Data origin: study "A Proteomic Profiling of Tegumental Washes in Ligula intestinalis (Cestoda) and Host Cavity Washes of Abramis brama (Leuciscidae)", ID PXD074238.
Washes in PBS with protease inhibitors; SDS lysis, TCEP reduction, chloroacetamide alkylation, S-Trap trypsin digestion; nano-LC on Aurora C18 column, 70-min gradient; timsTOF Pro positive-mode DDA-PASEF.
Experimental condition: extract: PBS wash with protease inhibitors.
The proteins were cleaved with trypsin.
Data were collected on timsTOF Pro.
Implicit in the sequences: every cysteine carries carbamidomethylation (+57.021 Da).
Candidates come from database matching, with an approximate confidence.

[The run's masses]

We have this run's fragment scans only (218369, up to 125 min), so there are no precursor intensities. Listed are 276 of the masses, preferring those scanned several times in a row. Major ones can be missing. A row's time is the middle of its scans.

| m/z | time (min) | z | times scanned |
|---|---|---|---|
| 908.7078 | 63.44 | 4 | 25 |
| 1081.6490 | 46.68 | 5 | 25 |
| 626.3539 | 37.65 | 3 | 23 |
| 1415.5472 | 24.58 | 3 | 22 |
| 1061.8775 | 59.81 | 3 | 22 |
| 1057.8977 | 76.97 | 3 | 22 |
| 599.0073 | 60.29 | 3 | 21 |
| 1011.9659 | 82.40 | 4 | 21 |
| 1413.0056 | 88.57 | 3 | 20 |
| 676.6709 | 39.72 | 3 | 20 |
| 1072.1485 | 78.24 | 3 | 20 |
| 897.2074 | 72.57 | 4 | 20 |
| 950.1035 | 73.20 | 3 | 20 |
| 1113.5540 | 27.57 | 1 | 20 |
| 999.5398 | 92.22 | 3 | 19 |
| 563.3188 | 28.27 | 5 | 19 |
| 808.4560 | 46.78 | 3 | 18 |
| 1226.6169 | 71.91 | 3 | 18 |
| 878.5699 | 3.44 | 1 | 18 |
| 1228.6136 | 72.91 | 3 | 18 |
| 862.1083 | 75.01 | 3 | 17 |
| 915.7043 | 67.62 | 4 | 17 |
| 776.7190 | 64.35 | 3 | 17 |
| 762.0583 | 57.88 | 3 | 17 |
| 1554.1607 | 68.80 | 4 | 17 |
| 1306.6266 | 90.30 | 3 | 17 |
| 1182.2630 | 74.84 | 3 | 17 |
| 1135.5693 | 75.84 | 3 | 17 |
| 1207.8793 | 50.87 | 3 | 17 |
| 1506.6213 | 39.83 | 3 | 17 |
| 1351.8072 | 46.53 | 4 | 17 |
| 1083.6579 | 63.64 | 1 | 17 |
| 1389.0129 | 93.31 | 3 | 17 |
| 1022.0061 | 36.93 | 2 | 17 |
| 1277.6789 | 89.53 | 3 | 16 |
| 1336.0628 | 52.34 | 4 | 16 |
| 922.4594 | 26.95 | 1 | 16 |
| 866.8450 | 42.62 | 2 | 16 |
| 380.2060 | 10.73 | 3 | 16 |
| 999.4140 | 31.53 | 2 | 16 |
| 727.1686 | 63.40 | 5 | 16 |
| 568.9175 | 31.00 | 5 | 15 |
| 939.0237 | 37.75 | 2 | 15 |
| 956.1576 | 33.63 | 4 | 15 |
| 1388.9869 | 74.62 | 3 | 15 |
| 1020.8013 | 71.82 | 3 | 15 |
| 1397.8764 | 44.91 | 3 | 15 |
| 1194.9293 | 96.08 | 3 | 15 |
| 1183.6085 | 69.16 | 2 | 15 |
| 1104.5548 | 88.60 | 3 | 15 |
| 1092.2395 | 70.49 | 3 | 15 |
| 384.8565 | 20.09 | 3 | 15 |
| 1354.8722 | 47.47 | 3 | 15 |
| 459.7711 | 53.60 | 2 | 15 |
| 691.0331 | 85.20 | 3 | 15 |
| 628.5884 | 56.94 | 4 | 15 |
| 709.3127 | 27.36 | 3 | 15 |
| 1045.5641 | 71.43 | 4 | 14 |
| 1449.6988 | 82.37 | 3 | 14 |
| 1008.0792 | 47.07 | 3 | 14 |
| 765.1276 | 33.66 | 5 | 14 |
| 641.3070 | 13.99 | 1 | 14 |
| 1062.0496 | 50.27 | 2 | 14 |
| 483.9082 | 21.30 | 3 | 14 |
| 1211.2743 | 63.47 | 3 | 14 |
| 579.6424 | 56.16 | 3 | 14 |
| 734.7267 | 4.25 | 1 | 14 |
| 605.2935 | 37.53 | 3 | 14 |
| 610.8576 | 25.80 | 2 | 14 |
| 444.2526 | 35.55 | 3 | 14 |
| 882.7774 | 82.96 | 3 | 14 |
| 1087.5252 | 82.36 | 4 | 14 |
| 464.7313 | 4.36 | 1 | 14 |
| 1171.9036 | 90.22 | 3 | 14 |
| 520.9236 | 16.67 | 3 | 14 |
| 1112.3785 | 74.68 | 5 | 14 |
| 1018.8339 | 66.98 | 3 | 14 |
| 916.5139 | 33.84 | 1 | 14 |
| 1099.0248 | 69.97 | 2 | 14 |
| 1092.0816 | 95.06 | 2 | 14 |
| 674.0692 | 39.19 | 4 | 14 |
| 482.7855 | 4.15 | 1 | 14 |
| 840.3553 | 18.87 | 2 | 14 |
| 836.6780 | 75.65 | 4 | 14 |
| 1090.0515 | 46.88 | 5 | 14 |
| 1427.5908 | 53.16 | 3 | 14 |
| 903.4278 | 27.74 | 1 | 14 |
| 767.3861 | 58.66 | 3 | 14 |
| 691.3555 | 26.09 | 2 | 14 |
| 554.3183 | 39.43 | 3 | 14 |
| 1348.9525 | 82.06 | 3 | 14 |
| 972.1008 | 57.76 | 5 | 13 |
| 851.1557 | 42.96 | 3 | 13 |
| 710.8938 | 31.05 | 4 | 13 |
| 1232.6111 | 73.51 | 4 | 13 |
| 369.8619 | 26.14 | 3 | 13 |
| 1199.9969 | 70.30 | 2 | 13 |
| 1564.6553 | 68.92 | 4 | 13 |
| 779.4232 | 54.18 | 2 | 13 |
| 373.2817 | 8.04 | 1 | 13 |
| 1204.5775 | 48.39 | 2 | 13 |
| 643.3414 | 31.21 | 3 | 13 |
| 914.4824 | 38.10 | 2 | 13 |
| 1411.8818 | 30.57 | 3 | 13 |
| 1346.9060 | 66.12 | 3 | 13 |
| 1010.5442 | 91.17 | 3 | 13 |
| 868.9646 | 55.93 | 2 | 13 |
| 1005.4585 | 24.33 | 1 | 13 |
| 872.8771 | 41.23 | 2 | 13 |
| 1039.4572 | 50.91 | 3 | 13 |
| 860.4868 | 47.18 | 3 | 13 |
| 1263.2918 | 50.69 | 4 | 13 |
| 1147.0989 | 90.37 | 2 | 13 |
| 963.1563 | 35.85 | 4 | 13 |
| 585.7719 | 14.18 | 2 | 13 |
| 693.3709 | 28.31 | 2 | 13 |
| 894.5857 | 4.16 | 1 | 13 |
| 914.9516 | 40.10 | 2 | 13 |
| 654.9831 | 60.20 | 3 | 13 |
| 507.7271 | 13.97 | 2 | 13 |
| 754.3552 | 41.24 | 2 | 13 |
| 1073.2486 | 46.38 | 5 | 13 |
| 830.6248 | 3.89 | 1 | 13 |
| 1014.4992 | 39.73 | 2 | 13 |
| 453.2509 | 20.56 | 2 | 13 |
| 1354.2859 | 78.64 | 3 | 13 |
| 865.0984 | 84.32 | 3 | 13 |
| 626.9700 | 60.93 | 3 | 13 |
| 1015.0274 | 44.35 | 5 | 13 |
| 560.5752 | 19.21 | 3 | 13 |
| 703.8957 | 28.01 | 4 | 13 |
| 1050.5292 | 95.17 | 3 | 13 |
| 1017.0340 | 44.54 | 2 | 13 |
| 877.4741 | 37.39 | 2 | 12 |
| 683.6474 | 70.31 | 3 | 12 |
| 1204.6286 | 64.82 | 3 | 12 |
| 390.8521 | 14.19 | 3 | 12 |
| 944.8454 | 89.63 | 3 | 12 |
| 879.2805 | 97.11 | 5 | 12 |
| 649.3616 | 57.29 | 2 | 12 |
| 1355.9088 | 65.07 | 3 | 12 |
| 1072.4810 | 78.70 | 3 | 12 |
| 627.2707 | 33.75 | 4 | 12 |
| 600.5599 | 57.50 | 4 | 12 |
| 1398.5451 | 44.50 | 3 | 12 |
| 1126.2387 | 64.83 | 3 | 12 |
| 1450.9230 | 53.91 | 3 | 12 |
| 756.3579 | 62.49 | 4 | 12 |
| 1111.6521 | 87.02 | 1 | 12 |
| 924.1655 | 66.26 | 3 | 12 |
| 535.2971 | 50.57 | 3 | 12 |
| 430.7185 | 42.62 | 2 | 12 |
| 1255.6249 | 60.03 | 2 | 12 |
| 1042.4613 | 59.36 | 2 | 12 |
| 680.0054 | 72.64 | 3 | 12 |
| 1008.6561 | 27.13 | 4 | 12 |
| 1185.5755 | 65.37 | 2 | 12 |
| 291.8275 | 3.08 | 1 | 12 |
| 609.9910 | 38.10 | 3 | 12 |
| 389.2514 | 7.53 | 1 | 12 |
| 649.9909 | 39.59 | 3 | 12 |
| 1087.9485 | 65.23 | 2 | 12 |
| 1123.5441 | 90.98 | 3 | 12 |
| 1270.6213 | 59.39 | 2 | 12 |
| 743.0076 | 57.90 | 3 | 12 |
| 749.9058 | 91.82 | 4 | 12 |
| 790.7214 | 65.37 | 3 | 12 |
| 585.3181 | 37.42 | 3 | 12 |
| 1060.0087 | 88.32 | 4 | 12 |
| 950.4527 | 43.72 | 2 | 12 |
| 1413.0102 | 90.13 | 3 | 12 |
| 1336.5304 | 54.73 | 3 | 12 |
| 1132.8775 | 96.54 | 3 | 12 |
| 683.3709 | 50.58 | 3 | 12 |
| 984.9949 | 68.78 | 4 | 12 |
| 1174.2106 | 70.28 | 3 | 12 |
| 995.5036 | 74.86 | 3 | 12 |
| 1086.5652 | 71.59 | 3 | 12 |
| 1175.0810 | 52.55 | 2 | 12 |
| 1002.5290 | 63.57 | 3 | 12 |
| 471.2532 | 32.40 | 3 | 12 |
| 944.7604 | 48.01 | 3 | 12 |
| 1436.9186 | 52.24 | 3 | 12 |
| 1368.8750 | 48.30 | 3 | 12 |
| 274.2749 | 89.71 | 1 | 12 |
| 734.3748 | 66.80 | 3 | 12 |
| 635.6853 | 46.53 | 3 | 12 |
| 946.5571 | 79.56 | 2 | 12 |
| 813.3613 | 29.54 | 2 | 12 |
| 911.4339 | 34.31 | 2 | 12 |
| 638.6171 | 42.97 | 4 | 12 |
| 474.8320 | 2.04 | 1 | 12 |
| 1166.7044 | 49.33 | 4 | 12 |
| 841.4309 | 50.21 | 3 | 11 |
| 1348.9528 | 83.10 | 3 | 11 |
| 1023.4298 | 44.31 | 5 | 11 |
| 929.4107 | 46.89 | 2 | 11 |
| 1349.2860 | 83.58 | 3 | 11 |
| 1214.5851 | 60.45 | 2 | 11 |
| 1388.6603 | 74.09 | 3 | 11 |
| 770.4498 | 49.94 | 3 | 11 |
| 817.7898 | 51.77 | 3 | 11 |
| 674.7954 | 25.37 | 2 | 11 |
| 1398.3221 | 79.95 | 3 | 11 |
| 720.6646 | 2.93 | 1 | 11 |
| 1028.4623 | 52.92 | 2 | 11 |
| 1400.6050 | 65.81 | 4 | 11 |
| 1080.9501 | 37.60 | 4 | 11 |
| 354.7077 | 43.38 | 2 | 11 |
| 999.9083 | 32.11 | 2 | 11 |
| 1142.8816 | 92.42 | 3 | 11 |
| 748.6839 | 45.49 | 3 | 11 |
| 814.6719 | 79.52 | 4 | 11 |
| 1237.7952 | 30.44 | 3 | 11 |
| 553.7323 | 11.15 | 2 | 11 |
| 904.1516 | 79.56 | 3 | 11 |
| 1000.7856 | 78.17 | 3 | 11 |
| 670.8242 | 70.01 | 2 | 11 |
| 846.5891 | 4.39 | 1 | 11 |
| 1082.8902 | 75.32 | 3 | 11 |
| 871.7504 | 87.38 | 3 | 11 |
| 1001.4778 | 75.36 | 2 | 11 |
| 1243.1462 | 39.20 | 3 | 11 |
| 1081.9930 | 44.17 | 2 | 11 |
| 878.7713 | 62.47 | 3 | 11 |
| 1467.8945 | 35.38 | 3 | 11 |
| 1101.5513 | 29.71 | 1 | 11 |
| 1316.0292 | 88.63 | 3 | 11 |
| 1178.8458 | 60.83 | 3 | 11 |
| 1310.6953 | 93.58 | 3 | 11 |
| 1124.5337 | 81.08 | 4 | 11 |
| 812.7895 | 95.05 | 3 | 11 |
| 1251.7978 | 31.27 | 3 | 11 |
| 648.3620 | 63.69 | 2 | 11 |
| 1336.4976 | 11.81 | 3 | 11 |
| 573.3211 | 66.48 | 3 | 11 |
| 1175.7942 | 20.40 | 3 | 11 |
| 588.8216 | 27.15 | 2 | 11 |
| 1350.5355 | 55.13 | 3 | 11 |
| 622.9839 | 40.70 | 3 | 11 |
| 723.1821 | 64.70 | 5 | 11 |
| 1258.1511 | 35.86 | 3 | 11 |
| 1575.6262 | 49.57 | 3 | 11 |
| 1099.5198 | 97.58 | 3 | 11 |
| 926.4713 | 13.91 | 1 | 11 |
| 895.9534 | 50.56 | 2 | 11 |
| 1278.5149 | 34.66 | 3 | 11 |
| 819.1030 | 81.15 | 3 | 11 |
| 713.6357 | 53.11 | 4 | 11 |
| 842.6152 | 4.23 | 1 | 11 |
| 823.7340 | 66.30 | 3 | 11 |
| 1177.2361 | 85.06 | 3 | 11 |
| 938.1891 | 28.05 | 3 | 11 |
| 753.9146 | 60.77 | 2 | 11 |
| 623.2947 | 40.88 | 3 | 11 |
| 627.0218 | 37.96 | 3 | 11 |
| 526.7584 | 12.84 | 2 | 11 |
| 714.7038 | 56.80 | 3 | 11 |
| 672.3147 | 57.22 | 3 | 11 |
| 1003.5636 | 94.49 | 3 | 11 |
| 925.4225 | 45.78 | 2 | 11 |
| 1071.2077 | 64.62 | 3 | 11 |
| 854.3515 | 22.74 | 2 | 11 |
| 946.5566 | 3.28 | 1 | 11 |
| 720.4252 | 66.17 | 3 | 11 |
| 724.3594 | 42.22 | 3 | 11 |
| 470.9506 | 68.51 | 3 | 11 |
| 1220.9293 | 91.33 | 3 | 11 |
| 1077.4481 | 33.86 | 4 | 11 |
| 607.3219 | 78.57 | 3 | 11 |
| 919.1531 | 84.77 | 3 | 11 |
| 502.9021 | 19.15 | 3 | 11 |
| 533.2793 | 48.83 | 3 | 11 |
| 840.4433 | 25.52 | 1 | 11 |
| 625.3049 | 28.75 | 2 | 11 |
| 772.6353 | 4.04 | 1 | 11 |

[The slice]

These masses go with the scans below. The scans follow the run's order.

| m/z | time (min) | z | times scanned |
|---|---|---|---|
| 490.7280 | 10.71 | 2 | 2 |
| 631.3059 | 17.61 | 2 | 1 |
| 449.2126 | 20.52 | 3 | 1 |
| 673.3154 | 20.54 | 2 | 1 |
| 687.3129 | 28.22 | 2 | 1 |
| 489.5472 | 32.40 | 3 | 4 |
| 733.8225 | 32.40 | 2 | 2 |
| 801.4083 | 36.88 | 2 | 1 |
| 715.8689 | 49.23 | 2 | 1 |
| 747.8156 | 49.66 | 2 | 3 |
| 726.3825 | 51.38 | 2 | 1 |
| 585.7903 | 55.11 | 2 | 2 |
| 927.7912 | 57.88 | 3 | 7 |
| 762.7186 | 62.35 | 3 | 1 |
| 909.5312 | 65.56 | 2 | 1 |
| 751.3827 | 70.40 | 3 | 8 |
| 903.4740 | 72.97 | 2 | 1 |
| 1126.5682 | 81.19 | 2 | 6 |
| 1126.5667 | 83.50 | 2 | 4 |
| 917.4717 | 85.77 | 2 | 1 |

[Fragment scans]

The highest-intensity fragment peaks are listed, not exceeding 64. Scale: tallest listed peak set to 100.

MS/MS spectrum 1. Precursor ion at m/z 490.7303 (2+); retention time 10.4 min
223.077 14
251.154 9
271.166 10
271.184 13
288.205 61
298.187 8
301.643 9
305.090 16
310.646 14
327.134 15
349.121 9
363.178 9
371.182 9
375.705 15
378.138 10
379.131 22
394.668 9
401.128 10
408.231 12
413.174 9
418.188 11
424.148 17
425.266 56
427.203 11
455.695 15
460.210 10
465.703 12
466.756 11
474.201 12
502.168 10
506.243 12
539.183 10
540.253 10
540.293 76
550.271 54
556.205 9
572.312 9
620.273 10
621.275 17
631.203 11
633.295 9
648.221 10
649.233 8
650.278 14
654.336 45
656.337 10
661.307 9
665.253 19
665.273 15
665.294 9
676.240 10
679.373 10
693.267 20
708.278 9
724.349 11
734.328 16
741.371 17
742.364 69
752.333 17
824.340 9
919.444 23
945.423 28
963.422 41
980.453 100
Annotation:
* 288.205 = y2 +LR
* 425.266 = y3 +H
* 540.293 = y4 +D
* 654.336 = y5 +N
* 741.371 = y6 +S
* 371.182 = y6(2+)
* 327.134 = b3 +(-17.03)-QQS
* 556.205 = b5 +ND
* 693.267 = b6 +H
* 271.184 = y2-NH3
* 408.231 = y3-NH3
* 724.349 = y6-NH3
* 223.077 = b2-NH3
* 424.148 = b4-NH3
* 539.183 = b5-NH3
* 676.240 = b6-NH3
* 394.668 = b7-H2O(2+)
* 665.273 = a6
Putative IDs:
1) (-17.03)-QQSNDHLR (99%)

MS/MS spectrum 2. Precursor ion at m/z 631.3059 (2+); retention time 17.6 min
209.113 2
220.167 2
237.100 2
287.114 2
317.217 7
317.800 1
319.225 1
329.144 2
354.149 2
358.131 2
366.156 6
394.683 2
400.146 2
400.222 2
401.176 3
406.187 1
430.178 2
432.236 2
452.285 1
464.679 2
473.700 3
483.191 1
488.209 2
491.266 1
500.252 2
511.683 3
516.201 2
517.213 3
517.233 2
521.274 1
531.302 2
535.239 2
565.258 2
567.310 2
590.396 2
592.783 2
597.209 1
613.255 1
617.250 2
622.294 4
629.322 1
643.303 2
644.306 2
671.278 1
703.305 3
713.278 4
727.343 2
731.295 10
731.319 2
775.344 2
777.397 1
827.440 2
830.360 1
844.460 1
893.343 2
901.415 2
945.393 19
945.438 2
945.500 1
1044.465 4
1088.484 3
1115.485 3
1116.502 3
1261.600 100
Annotation:
* 317.217 = y3 +VAK
* 401.176 = b3 +RDE
* 516.201 = b4 +S(+27.99)
* 617.250 = b5 +T
* 731.295 = b6 +N
* 366.156 = b6(2+)
* 830.360 = b7 +V
* 945.393 = b8 +D
* 1044.465 = b9 +V
* 1115.485 = b10 +A
* 1088.484 = y10-NH3
* 713.278 = b6-H2O
* 464.679 = b8-NH3(2+)
* 488.209 = a4
* 622.294 = precursor-H2O(2+)
* 1261.600 = precursor
* 329.144 = internal NVD
Putative IDs:
1) RDES(+27.99)TNVDVAK (45%)
2) RDEST(+27.99)NVDVAK (35%)
3) anything else (20%)
The peaks do not settle the modification site.

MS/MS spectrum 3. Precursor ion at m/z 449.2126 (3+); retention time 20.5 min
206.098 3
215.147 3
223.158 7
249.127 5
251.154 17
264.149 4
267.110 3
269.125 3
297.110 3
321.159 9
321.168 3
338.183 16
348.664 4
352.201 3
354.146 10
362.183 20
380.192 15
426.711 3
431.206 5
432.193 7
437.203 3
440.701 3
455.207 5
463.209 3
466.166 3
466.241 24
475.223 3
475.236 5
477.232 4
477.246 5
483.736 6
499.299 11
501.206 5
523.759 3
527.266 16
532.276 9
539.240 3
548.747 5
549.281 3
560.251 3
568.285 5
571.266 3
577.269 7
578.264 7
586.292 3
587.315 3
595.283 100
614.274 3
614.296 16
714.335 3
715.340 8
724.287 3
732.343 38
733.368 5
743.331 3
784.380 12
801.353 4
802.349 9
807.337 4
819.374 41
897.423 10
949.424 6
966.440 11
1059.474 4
Annotation:
* 338.183 = y2 +YR
* 466.241 = y3 +Q
* 595.283 = y4 +E
* 732.343 = y5 +H
* 819.374 = y6 +S
* 966.440 = y7 +F
* 251.154 = b2 +HL
* 380.192 = b3 +E
* 527.266 = b4 +F
* 614.296 = b5 +S
* 440.701 = b7(2+) +HE
* 321.159 = y2-NH3
* 577.269 = y4-H2O
* 578.264 = y4-NH3
* 714.335 = y5-H2O
* 801.353 = y6-H2O
* 802.349 = y6-NH3
* 949.424 = y7-NH3
* 539.240 = y8-H2O(2+)
* 362.183 = b3-H2O
* 223.158 = a2
* 352.201 = a3
* 267.110 = internal HE
* 477.232 = internal LEFS
* 501.206 = internal EFSH
Putative IDs:
1) HLEFSHEQYR (99%)

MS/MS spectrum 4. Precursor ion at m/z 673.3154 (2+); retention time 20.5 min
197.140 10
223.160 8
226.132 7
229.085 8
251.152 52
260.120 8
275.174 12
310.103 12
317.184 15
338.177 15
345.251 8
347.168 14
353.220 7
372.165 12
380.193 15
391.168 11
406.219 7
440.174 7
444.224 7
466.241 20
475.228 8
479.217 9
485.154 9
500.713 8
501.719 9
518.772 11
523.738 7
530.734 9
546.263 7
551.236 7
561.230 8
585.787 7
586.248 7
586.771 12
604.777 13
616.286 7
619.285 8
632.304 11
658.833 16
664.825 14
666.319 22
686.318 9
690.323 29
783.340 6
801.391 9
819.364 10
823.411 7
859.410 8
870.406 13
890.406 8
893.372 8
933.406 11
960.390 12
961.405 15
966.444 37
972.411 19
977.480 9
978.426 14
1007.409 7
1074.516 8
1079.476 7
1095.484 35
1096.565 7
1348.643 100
The same neutral mass as scan 3, in a different charge state and at about the same time. Recurring here: scan 3's b2, b3, y2, y3, y6 and y7.
Annotation:
* 338.177 = y2 +YR
* 466.241 = y3 +Q
* 819.364 = y6 +SHE
* 966.444 = y7 +F
* 1095.484 = y8 +E
* 604.777 = y9(2+) +L
* 251.152 = b2 +HL
* 380.193 = b3 +E
* 223.160 = a2
* 372.165 = internal FSH
Putative IDs:
1) HLEFSHEQYR (99%)

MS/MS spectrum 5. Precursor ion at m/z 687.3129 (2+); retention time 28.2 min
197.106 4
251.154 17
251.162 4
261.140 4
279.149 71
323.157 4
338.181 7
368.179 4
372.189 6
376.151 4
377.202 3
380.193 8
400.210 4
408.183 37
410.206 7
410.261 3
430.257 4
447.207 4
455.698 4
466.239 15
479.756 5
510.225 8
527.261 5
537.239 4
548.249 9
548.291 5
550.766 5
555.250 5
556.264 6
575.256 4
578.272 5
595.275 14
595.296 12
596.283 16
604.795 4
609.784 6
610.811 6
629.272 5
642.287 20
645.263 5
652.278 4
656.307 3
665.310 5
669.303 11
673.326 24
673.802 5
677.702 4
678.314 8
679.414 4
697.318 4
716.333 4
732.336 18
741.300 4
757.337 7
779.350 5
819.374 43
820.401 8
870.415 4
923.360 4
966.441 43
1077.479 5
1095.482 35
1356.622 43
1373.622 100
Compared with scan 4, this peptide measures about 28.00 Da heavier. Shared peaks include that scan's y2, y3, y6, y7 and y8. Moved by the same mass: that scan's b2 to 279.149, b3 to 408.183.
Annotation:
* 338.181 = y2 +YR
* 466.239 = y3 +Q
* 595.275 = y4 +E
* 732.336 = y5 +H
* 819.374 = y6 +S
* 966.441 = y7 +F
* 1095.482 = y8 +E
* 548.249 = y8(2+)
* 604.795 = y9(2+) +L
* 279.149 = b2 +(+27.99)-HL
* 408.183 = b3 +E
* 555.250 = b4 +F
* 642.287 = b5 +S
* 779.350 = b6 +H
* 1077.479 = y8-H2O
* 596.283 = y9-NH3(2+)
* 261.140 = b2-H2O
* 537.239 = b4-H2O
* 510.225 = b8-NH3(2+)
* 251.154 = a2
* 380.193 = a3
* 527.261 = a4
* 678.314 = precursor-H2O(2+)
* 1373.622 = precursor
Putative IDs:
1) (+27.99)-HLEFSHEQYR (80%)
2) anything else (20%)

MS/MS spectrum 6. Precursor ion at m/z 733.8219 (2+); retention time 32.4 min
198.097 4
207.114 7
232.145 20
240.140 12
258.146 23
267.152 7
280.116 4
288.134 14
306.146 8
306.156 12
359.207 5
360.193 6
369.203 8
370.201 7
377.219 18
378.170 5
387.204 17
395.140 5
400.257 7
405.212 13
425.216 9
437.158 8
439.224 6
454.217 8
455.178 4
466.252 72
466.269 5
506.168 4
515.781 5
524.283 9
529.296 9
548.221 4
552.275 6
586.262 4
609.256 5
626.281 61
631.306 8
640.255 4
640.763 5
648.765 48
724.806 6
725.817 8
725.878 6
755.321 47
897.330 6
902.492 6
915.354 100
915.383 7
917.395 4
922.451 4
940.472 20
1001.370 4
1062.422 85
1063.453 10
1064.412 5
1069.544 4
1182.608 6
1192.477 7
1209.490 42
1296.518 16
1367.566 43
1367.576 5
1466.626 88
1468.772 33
Annotation:
* 232.145 = y2 +GR
* 369.203 = y3 +H
* 466.252 = y4 +P
* 626.281 = y5 +C
* 755.321 = y6 +E
* 378.170 = y6(2+)
* 915.354 = y7 +C
* 1062.422 = y8 +F
* 1209.490 = y9 +F
* 1296.518 = y10 +S
* 648.765 = y10(2+)
* 1367.566 = y11 +A
* 258.146 = b3 +VAS
* 405.212 = b4 +F
* 552.275 = b5 +F
* 1001.370 = b8 +CEC
* 609.256 = y5-NH3
* 897.330 = y7-H2O
* 1192.477 = y9-NH3
* 640.255 = y10-NH3(2+)
* 387.204 = b4-H2O
* 377.219 = a4
* 524.283 = a5
* 724.806 = precursor-H2O(2+)
* 1466.626 = precursor
* 288.134 = internal ASF-H2O
* 306.146 = internal ASF
Putative IDs:
1) VASFFCECPHGR (99%)

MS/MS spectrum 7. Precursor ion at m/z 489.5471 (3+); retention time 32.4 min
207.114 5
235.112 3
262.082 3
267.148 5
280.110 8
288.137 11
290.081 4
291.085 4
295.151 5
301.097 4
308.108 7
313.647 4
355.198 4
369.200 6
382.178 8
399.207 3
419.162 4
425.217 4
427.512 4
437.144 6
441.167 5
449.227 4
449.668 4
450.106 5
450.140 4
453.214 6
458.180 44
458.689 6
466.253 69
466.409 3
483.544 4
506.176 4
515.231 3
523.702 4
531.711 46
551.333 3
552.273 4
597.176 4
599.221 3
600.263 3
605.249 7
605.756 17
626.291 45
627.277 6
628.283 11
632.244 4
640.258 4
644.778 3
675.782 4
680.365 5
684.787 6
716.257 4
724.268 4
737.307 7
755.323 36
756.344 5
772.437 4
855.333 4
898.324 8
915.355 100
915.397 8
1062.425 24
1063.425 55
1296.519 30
The same neutral mass as scan 6, in a different charge state and at about the same time. Recurring here: that scan's b5, y3, y4, y5, y6, y7, y8 and y10.
Annotation:
* 369.200 = y3 +HGR
* 466.253 = y4 +P
* 626.291 = y5 +C
* 313.647 = y5(2+)
* 755.323 = y6 +E
* 915.355 = y7 +C
* 458.180 = y7(2+)
* 1062.425 = y8 +F
* 531.711 = y8(2+)
* 605.249 = y9(2+) +F
* 1296.519 = y10 +S
* 552.273 = b5
* 449.227 = y4-NH3
* 737.307 = y6-H2O
* 898.324 = y7-NH3
* 449.668 = y7-NH3(2+)
* 640.258 = y10-NH3(2+)
* 675.782 = y11-NH3(2+)
* 483.544 = precursor-H2O(3+)
* 280.110 = internal FC-CO
* 290.081 = internal CE
* 308.108 = internal FC
* 382.178 = internal SFF
* 453.214 = internal ASFF
* 597.176 = internal FCEC
Putative IDs:
1) VASFFCECPHGR (99%)

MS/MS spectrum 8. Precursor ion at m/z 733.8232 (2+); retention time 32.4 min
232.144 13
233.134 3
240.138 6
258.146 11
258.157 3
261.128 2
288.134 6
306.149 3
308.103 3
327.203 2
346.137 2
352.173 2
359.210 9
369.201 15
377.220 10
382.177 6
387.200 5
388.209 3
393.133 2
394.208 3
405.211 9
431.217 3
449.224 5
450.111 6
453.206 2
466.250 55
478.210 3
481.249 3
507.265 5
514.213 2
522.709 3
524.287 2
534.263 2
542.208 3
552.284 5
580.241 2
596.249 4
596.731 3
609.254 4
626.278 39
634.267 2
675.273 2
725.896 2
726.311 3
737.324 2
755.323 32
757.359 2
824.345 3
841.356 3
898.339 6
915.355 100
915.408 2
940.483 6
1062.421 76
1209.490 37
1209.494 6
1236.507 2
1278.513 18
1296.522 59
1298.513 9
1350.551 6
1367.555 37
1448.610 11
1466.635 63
Same precursor as scan 6 and at about the same time. Shared peaks include that scan's y4, y5, y6, y7, y8, y9, y10 and y11.
Annotation:
* 232.144 = y2 +GR
* 369.201 = y3 +H
* 466.250 = y4 +P
* 626.278 = y5 +C
* 755.323 = y6 +E
* 915.355 = y7 +C
* 1062.421 = y8 +F
* 1209.494 = y9 +F
* 1296.522 = y10 +S
* 1367.555 = y11 +A
* 258.146 = b3 +VAS
* 405.211 = b4 +F
* 552.284 = b5 +F
* 841.356 = b7 +CE
* 352.173 = y3-NH3
* 449.224 = y4-NH3
* 609.254 = y5-NH3
* 737.324 = y6-H2O
* 898.339 = y7-NH3
* 522.709 = y8-H2O(2+)
* 596.249 = y9-H2O(2+)
* 596.731 = y9-NH3(2+)
* 1278.513 = y10-H2O
* 1350.551 = y11-NH3
* 675.273 = y11-H2O(2+)
* 240.138 = b3-H2O
* 387.200 = b4-H2O
* 534.263 = b5-H2O
* 377.220 = a4
* 524.287 = a5
* 1466.635 = precursor
* 382.177 = internal SFF
* 450.111 = internal CEC
* 542.208 = internal SFFC
Putative IDs:
1) VASFFCECPHGR (99%)

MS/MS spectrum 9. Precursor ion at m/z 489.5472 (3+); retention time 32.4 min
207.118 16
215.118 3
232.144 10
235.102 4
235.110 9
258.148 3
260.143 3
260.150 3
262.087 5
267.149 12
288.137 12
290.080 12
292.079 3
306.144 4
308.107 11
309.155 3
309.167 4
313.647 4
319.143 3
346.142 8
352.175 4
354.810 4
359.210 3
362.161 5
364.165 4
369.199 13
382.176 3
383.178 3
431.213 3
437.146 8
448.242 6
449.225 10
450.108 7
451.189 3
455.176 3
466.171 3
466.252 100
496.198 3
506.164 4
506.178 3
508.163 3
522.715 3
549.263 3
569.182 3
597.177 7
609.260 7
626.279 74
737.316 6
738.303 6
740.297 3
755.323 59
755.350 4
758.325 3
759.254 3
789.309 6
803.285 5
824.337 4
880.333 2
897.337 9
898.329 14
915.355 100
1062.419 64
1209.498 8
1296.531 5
Same precursor as scan 7 and at about the same time. Shared peaks include scan 7's y3, y4, y5, y5(2+), y6, y7, y8 and y10.
Annotation:
* 232.144 = y2 +GR
* 369.199 = y3 +H
* 466.252 = y4 +P
* 626.279 = y5 +C
* 313.647 = y5(2+)
* 755.323 = y6 +E
* 915.355 = y7 +C
* 1062.419 = y8 +F
* 1209.498 = y9 +F
* 1296.531 = y10 +S
* 258.148 = b3 +VAS
* 352.175 = y3-NH3
* 448.242 = y4-H2O
* 449.225 = y4-NH3
* 609.260 = y5-NH3
* 737.316 = y6-H2O
* 738.303 = y6-NH3
* 897.337 = y7-H2O
* 898.329 = y7-NH3
* 522.715 = y8-H2O(2+)
* 235.110 = internal SF
* 262.087 = internal CE-CO
* 290.080 = internal CE
* 306.144 = internal ASF
* 308.107 = internal FC
* 364.165 = internal SFF-H2O
* 382.176 = internal SFF
* 437.146 = internal FCE
* 450.108 = internal CEC
* 455.176 = internal FFC
* 597.177 = internal FCEC
Putative IDs:
1) VASFFCECPHGR (99%)

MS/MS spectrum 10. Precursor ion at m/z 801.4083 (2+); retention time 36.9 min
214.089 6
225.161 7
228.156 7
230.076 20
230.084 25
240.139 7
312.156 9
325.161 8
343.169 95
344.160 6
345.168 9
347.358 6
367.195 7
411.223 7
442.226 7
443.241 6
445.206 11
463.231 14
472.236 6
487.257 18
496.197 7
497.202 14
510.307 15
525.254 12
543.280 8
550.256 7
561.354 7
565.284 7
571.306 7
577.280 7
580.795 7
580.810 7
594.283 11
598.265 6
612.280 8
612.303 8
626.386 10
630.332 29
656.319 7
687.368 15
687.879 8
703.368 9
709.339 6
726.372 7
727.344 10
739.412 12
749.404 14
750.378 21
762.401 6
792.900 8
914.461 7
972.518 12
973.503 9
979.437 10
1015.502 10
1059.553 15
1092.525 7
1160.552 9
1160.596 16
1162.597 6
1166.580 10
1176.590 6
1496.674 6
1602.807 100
Annotation:
* 972.518 = y8
* 1059.553 = y9 +S
* 1160.596 = y10 +T
* 580.795 = y10(2+)
* 630.332 = y11(2+) +V
* 230.076 = b2 +DN
* 442.226 = b4 +LV
* 543.280 = b5 +T
* 979.437 = b9
* 1092.525 = b10 +I
* 525.254 = b5-H2O
* 612.303 = b6-H2O
* 709.339 = b7-H2O
* 792.900 = precursor-NH3(2+)
Putative IDs:
1) DNLVTSPHDITYVK (99%)

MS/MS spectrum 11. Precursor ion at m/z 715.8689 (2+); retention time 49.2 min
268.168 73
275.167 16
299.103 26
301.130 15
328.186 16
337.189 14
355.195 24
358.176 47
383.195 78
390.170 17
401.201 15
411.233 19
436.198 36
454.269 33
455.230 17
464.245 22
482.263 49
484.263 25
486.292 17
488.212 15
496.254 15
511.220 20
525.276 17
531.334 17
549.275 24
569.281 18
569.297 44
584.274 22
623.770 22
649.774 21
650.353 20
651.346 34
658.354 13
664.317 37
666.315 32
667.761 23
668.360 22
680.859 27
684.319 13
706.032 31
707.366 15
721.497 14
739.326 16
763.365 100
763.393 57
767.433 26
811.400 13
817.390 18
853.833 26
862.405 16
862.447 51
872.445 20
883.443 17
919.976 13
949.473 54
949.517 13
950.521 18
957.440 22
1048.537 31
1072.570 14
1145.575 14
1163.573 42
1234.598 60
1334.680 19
Annotation:
* 436.198 = y3 +TCR
* 549.275 = y4 +L
* 664.317 = y5 +D
* 763.365 = y6 +V
* 862.447 = y7 +V
* 949.473 = y8 +S
* 1048.537 = y9 +V
* 1163.573 = y10 +D
* 1234.598 = y11 +A
* 268.168 = b3 +PVA
* 383.195 = b4 +D
* 482.263 = b5 +V
* 569.297 = b6 +S
* 668.360 = b7 +V
* 767.433 = b8 +V
* 1145.575 = y10-H2O
* 464.245 = b5-H2O
* 650.353 = b7-H2O
* 355.195 = a4
* 454.269 = a5
* 707.366 = precursor-NH3(2+)
* 328.186 = internal VDL
* 401.201 = internal DVSV
Putative IDs:
1) PVADVSVVDLTCR (99%)

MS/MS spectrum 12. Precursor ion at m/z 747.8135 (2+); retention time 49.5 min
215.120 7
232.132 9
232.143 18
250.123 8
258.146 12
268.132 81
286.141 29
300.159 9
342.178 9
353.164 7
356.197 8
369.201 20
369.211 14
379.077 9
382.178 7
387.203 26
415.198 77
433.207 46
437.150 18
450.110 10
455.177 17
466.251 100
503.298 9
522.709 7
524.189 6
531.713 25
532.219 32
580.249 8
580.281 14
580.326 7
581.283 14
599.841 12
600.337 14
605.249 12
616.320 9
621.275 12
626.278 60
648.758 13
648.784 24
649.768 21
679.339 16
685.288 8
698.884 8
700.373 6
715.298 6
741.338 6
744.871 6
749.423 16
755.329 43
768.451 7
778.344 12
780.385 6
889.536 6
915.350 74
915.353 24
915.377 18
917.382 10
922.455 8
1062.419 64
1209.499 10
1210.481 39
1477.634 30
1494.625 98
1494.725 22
Compared with scan 8, the neutral mass is about 27.98 Da heavier. The peaks in common include scan 8's y2, y3, y4, y5, y6, y7, y8 and y9.
Annotation:
* 232.143 = y2 +GR
* 369.201 = y3 +H
* 466.251 = y4 +P
* 626.278 = y5 +C
* 755.329 = y6 +E
* 915.353 = y7 +C
* 1062.419 = y8 +F
* 531.713 = y8(2+)
* 1209.499 = y9 +F
* 605.249 = y9(2+)
* 648.758 = y10(2+) +S
* 286.141 = b3 +(+27.99)-VAS
* 433.207 = b4 +F
* 580.281 = b5 +F
* 522.709 = y8-H2O(2+)
* 268.132 = b3-H2O
* 415.198 = b4-H2O
* 258.146 = a3
* 1494.625 = precursor
* 382.178 = internal SFF
* 437.150 = internal FCE
* 450.110 = internal CEC
* 455.177 = internal FFC
* 524.189 = internal ECPH
* 532.219 = y8(2+) isotope
Putative IDs:
1) (+27.99)-VASFFCECPHGR (90%)

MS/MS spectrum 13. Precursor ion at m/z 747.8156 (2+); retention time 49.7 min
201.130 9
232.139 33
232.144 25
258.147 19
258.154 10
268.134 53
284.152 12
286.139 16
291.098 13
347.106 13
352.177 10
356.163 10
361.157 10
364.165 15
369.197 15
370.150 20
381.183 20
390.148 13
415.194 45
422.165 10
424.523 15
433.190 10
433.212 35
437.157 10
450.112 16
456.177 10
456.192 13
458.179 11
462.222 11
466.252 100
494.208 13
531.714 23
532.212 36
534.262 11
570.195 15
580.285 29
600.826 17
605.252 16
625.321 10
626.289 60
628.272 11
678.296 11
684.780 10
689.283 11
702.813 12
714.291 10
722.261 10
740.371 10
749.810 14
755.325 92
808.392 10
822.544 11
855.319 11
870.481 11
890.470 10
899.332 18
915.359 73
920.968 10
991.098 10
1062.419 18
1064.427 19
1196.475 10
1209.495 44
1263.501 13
The same precursor as scan 12 and at about the same time. Recurring here: that scan's y4, y5, y6, y7, y8, y8(2+), y9 and y9(2+).
Annotation:
* 232.139 = y2 +GR
* 369.197 = y3 +H
* 466.252 = y4 +P
* 626.289 = y5 +C
* 755.325 = y6 +E
* 915.359 = y7 +C
* 458.179 = y7(2+)
* 1062.419 = y8 +F
* 531.714 = y8(2+)
* 1209.495 = y9 +F
* 605.252 = y9(2+)
* 286.139 = b3 +(+27.99)-VAS
* 433.212 = b4 +F
* 580.285 = b5 +F
* 1263.501 = b10
* 352.177 = y3-NH3
* 268.134 = b3-H2O
* 415.194 = b4-H2O
* 258.147 = a3
* 450.112 = internal CEC
Putative IDs:
1) (+27.99)-VASFFCECPHGR (90%)

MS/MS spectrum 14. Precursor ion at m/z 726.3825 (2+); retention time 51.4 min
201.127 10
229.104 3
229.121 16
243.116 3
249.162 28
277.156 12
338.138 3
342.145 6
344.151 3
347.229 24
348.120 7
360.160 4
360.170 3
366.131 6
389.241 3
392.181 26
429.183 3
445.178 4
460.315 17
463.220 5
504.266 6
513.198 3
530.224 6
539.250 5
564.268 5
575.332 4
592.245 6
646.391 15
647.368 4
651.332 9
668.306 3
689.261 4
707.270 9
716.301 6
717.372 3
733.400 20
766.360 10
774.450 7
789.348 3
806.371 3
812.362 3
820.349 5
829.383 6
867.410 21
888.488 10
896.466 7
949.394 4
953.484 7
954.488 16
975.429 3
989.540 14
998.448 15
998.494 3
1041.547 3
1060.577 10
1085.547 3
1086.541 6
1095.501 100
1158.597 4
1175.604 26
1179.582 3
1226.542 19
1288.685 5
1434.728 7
Annotation:
* 347.229 = y3 +SLK
* 460.315 = y4 +L
* 646.391 = y5 +W
* 774.450 = y6 +Q
* 888.488 = y7 +N
* 989.540 = y8 +T
* 1060.577 = y9 +A
* 1175.604 = y10 +D
* 1288.685 = y11 +L
* 277.156 = b2 +YL
* 392.181 = b3 +D
* 463.220 = b4 +A
* 564.268 = b5 +T
* 806.371 = b7 +NQ
* 789.348 = b7-NH3
* 975.429 = b8-NH3
* 249.162 = a2
* 717.372 = precursor-H2O(2+)
Putative IDs:
1) YLDATNQWLSLK (99%)

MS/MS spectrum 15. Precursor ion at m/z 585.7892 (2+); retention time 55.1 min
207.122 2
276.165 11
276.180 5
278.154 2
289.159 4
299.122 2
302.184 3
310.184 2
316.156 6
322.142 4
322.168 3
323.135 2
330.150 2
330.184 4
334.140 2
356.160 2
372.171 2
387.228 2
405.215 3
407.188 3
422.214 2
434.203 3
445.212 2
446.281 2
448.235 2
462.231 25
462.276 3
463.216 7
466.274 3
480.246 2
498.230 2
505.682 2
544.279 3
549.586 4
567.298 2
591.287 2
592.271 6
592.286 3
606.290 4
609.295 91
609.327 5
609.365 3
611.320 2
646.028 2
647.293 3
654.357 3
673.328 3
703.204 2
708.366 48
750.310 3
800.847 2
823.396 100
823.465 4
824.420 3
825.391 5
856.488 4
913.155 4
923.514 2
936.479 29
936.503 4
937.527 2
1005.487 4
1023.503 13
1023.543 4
Annotation: -
Putative IDs: no confident match

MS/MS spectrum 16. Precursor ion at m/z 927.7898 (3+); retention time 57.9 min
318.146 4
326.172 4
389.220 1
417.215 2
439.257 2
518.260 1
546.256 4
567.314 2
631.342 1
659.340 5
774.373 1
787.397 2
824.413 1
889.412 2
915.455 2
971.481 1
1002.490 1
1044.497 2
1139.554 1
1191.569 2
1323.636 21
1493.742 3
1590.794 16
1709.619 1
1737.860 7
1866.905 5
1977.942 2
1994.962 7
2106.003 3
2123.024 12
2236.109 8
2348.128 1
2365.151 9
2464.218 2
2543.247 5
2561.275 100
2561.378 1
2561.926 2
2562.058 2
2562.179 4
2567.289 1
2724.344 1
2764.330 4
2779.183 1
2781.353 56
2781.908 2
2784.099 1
Annotation:
* 659.340 = y6
* 787.397 = y7 +Q
* 1002.490 = b10
* 1994.962 = b19
* 2123.024 = b20 +Q
* 1977.942 = b19-NH3
* 2106.003 = b20-NH3
* 2781.353 = precursor
Putative IDs:
1) RGTEAEGSTLHELASRVAEQAGLENR (35%)
2) anything else (65%)

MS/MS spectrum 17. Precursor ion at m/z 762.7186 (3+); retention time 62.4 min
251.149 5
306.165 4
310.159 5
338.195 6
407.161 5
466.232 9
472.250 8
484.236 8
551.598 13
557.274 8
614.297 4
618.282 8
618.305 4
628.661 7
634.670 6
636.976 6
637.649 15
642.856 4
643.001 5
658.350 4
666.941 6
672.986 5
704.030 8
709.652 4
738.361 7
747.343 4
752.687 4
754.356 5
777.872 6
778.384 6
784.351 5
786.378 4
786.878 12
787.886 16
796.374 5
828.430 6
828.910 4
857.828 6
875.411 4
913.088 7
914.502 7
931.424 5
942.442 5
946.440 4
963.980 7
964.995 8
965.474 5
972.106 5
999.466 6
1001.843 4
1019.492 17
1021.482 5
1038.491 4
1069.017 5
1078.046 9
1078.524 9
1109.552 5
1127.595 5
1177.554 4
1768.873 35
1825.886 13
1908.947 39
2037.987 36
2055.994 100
Annotation: -
Putative IDs: unidentified

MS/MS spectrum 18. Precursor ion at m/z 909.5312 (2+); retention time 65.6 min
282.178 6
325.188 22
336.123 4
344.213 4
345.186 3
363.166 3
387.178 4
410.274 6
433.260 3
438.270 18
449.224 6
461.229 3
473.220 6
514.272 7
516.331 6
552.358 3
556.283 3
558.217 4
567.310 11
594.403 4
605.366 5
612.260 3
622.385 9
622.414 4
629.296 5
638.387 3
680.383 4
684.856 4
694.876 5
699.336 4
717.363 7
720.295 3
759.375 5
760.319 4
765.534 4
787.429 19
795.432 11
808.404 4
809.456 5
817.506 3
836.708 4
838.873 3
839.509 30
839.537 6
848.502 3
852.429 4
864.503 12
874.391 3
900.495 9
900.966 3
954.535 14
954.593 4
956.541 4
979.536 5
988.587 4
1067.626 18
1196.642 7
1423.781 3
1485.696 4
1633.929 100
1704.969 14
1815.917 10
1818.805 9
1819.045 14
Annotation:
* 839.509 = y7
* 954.535 = y8 +D
* 1067.626 = y9 +I
* 1196.642 = y10 +E
* 1423.781 = y12 +NL
* 1633.929 = y14 +PL
* 1704.969 = y15 +A
* 282.178 = b3 +LAP
* 622.385 = b6 +LNL
* 864.503 = b8 +EI
* 979.536 = b9 +D
* 605.366 = b6-NH3
* 438.270 = internal PLNL
* 567.310 = internal PLNLE
Putative IDs:
1) LAPLNLEIDPNIQIVR (99%)

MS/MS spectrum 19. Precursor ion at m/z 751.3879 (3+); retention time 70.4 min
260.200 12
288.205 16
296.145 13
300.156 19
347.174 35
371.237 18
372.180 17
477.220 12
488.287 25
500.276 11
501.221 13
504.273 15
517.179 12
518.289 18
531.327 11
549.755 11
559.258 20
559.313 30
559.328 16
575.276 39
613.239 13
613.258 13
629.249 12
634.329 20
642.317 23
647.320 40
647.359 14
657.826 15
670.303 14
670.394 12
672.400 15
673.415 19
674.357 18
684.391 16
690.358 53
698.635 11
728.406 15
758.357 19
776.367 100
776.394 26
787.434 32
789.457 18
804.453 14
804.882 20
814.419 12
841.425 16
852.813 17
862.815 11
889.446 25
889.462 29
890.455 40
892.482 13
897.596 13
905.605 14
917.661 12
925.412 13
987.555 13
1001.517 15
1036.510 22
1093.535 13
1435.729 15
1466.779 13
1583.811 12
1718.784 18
Annotation:
* 260.200 = y2 +LK
* 518.289 = y4 +EE
* 647.320 = y5 +E
* 776.367 = y6 +E
* 889.446 = y7 +I
* 1036.510 = y8 +F
* 1093.535 = y9 +G
* 500.276 = y4-H2O
* 758.357 = y6-H2O
* 300.156 = internal ALD
Putative IDs:
1) LVFKALDVDASGFIEEEELK (90%)

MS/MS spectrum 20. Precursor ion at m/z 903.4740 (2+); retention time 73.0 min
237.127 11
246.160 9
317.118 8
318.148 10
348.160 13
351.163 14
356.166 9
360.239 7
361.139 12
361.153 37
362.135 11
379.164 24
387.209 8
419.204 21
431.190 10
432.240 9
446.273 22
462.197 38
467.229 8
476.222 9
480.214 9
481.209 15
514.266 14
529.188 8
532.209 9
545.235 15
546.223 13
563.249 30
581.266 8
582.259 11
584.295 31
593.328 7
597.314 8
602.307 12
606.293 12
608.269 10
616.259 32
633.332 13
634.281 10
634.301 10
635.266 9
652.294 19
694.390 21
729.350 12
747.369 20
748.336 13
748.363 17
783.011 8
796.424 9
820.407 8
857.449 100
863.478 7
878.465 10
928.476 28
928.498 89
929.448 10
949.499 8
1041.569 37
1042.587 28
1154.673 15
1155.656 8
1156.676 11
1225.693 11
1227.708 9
Annotation:
* 246.160 = y2 +AR
* 446.273 = y4 +SL
* 694.390 = y6 +TF
* 857.449 = y7 +Y
* 928.498 = y8 +A
* 1041.569 = y9 +L
* 1154.673 = y10 +L
* 1225.693 = y11 +A
* 379.164 = b3 +NTY
* 480.214 = b4 +T
* 581.266 = b5 +T
* 652.294 = b6 +A
* 878.465 = b8 +LL
* 949.499 = b9 +A
* 361.153 = b3-H2O
* 362.135 = b3-NH3
* 462.197 = b4-H2O
* 563.249 = b5-H2O
* 634.281 = b6-H2O
* 635.266 = b6-NH3
* 747.369 = b7-H2O
* 748.363 = b7-NH3
* 351.163 = a3
Putative IDs:
1) NTYTTALLAYTFSLAR (99%)

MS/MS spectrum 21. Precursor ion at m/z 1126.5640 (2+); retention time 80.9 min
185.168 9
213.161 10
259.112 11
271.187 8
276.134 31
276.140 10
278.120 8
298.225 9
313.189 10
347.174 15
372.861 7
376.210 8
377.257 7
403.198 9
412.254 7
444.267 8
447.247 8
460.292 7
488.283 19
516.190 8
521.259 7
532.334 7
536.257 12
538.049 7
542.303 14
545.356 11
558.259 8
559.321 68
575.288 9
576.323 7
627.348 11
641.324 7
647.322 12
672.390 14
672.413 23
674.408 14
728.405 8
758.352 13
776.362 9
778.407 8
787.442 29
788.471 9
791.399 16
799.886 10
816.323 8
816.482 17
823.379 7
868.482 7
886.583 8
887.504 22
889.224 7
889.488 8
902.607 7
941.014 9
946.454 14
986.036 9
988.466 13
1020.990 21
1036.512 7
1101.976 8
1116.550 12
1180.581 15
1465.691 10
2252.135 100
Same neutral mass as scan 19, at another charge, but 11 min later. The peaks in common include scan 19's y5, y6 and y8.
Annotation:
* 647.322 = y5
* 776.362 = y6 +E
* 1036.512 = y8 +FI
* 1180.581 = y10 +SG
* 1465.691 = y13 +VDA
* 213.161 = b2 +LV
* 758.352 = y6-H2O
* 988.466 = b18-NH3(2+)
* 185.168 = a2
Putative IDs:
1) LVFKALDVDASGFIEEEELK (90%)

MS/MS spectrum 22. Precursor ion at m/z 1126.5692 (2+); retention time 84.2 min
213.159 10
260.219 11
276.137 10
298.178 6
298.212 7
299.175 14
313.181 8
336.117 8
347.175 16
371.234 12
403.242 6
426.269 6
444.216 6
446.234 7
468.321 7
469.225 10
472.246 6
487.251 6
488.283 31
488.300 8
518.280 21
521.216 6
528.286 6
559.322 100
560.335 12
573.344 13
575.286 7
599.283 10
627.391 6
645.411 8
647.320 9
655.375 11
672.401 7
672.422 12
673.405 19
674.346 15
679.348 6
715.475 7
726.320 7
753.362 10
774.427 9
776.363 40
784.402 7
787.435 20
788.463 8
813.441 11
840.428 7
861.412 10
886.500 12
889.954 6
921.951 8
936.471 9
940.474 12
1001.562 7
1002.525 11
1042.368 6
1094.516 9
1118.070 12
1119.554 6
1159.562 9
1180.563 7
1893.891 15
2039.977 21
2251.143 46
Same precursor as scan 21, but 3 min later. Recurring here: that scan's b2, y5, y6 and y10.
Annotation:
* 518.280 = y4
* 647.320 = y5 +E
* 776.363 = y6 +E
* 1180.563 = y10
* 2039.977 = y18
* 213.159 = b2 +LV
* 1001.562 = b9
* 528.286 = b10-NH3(2+)
* 1118.070 = precursor-NH3(2+)
Putative IDs:
1) LVFKALDVDASGFIEEEELK (90%)

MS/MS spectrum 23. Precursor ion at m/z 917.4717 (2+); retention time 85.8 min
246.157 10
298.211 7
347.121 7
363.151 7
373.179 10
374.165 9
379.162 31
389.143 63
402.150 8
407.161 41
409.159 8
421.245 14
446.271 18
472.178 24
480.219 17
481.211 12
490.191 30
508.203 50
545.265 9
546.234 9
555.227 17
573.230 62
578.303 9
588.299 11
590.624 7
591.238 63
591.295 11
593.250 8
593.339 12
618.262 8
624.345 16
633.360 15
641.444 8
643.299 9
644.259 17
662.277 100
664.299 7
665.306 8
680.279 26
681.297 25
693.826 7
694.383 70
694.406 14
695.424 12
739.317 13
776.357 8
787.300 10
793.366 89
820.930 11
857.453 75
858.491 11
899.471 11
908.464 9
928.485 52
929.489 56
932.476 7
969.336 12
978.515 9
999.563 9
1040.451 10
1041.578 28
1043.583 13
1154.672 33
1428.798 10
Compared with scan 20, the neutral mass is about 28.00 Da heavier. Recurring here: that scan's y2, y4, y6, y7, y8, y9 and y10. Moved by the same mass: that scan's b3 to 407.161, b4 to 508.203, b6 to 680.279.
Annotation:
* 246.157 = y2 +AR
* 446.271 = y4 +SL
* 593.339 = y5 +F
* 694.383 = y6 +T
* 857.453 = y7 +Y
* 928.485 = y8 +A
* 1041.578 = y9 +L
* 1154.672 = y10 +L
* 407.161 = b3 +(+27.99)-NTY
* 508.203 = b4 +T
* 680.279 = b6 +TA
* 793.366 = b7 +L
* 389.143 = b3-H2O
* 490.191 = b4-H2O
* 591.238 = b5-H2O
* 662.277 = b6-H2O
* 776.357 = b7-NH3
* 379.162 = a3
* 908.464 = precursor-H2O(2+)
* 298.211 = internal ALL
* 929.489 = y8 isotope
Putative IDs:
1) (+27.99)-NTYTTALLAYTFSLAR (90%)

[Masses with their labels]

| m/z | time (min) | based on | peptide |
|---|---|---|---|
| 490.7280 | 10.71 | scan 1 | (-17.03)-QQSNDHLR |
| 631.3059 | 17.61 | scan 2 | RDES(+27.99)TNVDVAK (site uncertain) |
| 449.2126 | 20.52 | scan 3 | HLEFSHEQYR |
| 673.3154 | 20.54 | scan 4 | HLEFSHEQYR |
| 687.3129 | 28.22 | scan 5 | (+27.99)-HLEFSHEQYR (uncertain) |
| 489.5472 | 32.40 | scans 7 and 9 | VASFFCECPHGR |
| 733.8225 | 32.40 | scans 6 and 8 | VASFFCECPHGR |
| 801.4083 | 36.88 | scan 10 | DNLVTSPHDITYVK |
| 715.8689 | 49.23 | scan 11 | PVADVSVVDLTCR |
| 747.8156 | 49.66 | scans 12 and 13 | (+27.99)-VASFFCECPHGR |
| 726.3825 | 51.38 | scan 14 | YLDATNQWLSLK |
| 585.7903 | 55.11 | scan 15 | unknown |
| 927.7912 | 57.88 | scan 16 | RGTEAEGSTLHELASRVAEQAGLENR (only a guess) |
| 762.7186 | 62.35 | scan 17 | unknown |
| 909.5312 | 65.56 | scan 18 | LAPLNLEIDPNIQIVR |
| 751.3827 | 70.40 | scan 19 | LVFKALDVDASGFIEEEELK |
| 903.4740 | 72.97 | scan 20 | NTYTTALLAYTFSLAR |
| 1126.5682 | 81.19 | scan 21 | LVFKALDVDASGFIEEEELK |
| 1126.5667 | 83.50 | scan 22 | LVFKALDVDASGFIEEEELK |
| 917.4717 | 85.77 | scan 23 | (+27.99)-NTYTTALLAYTFSLAR |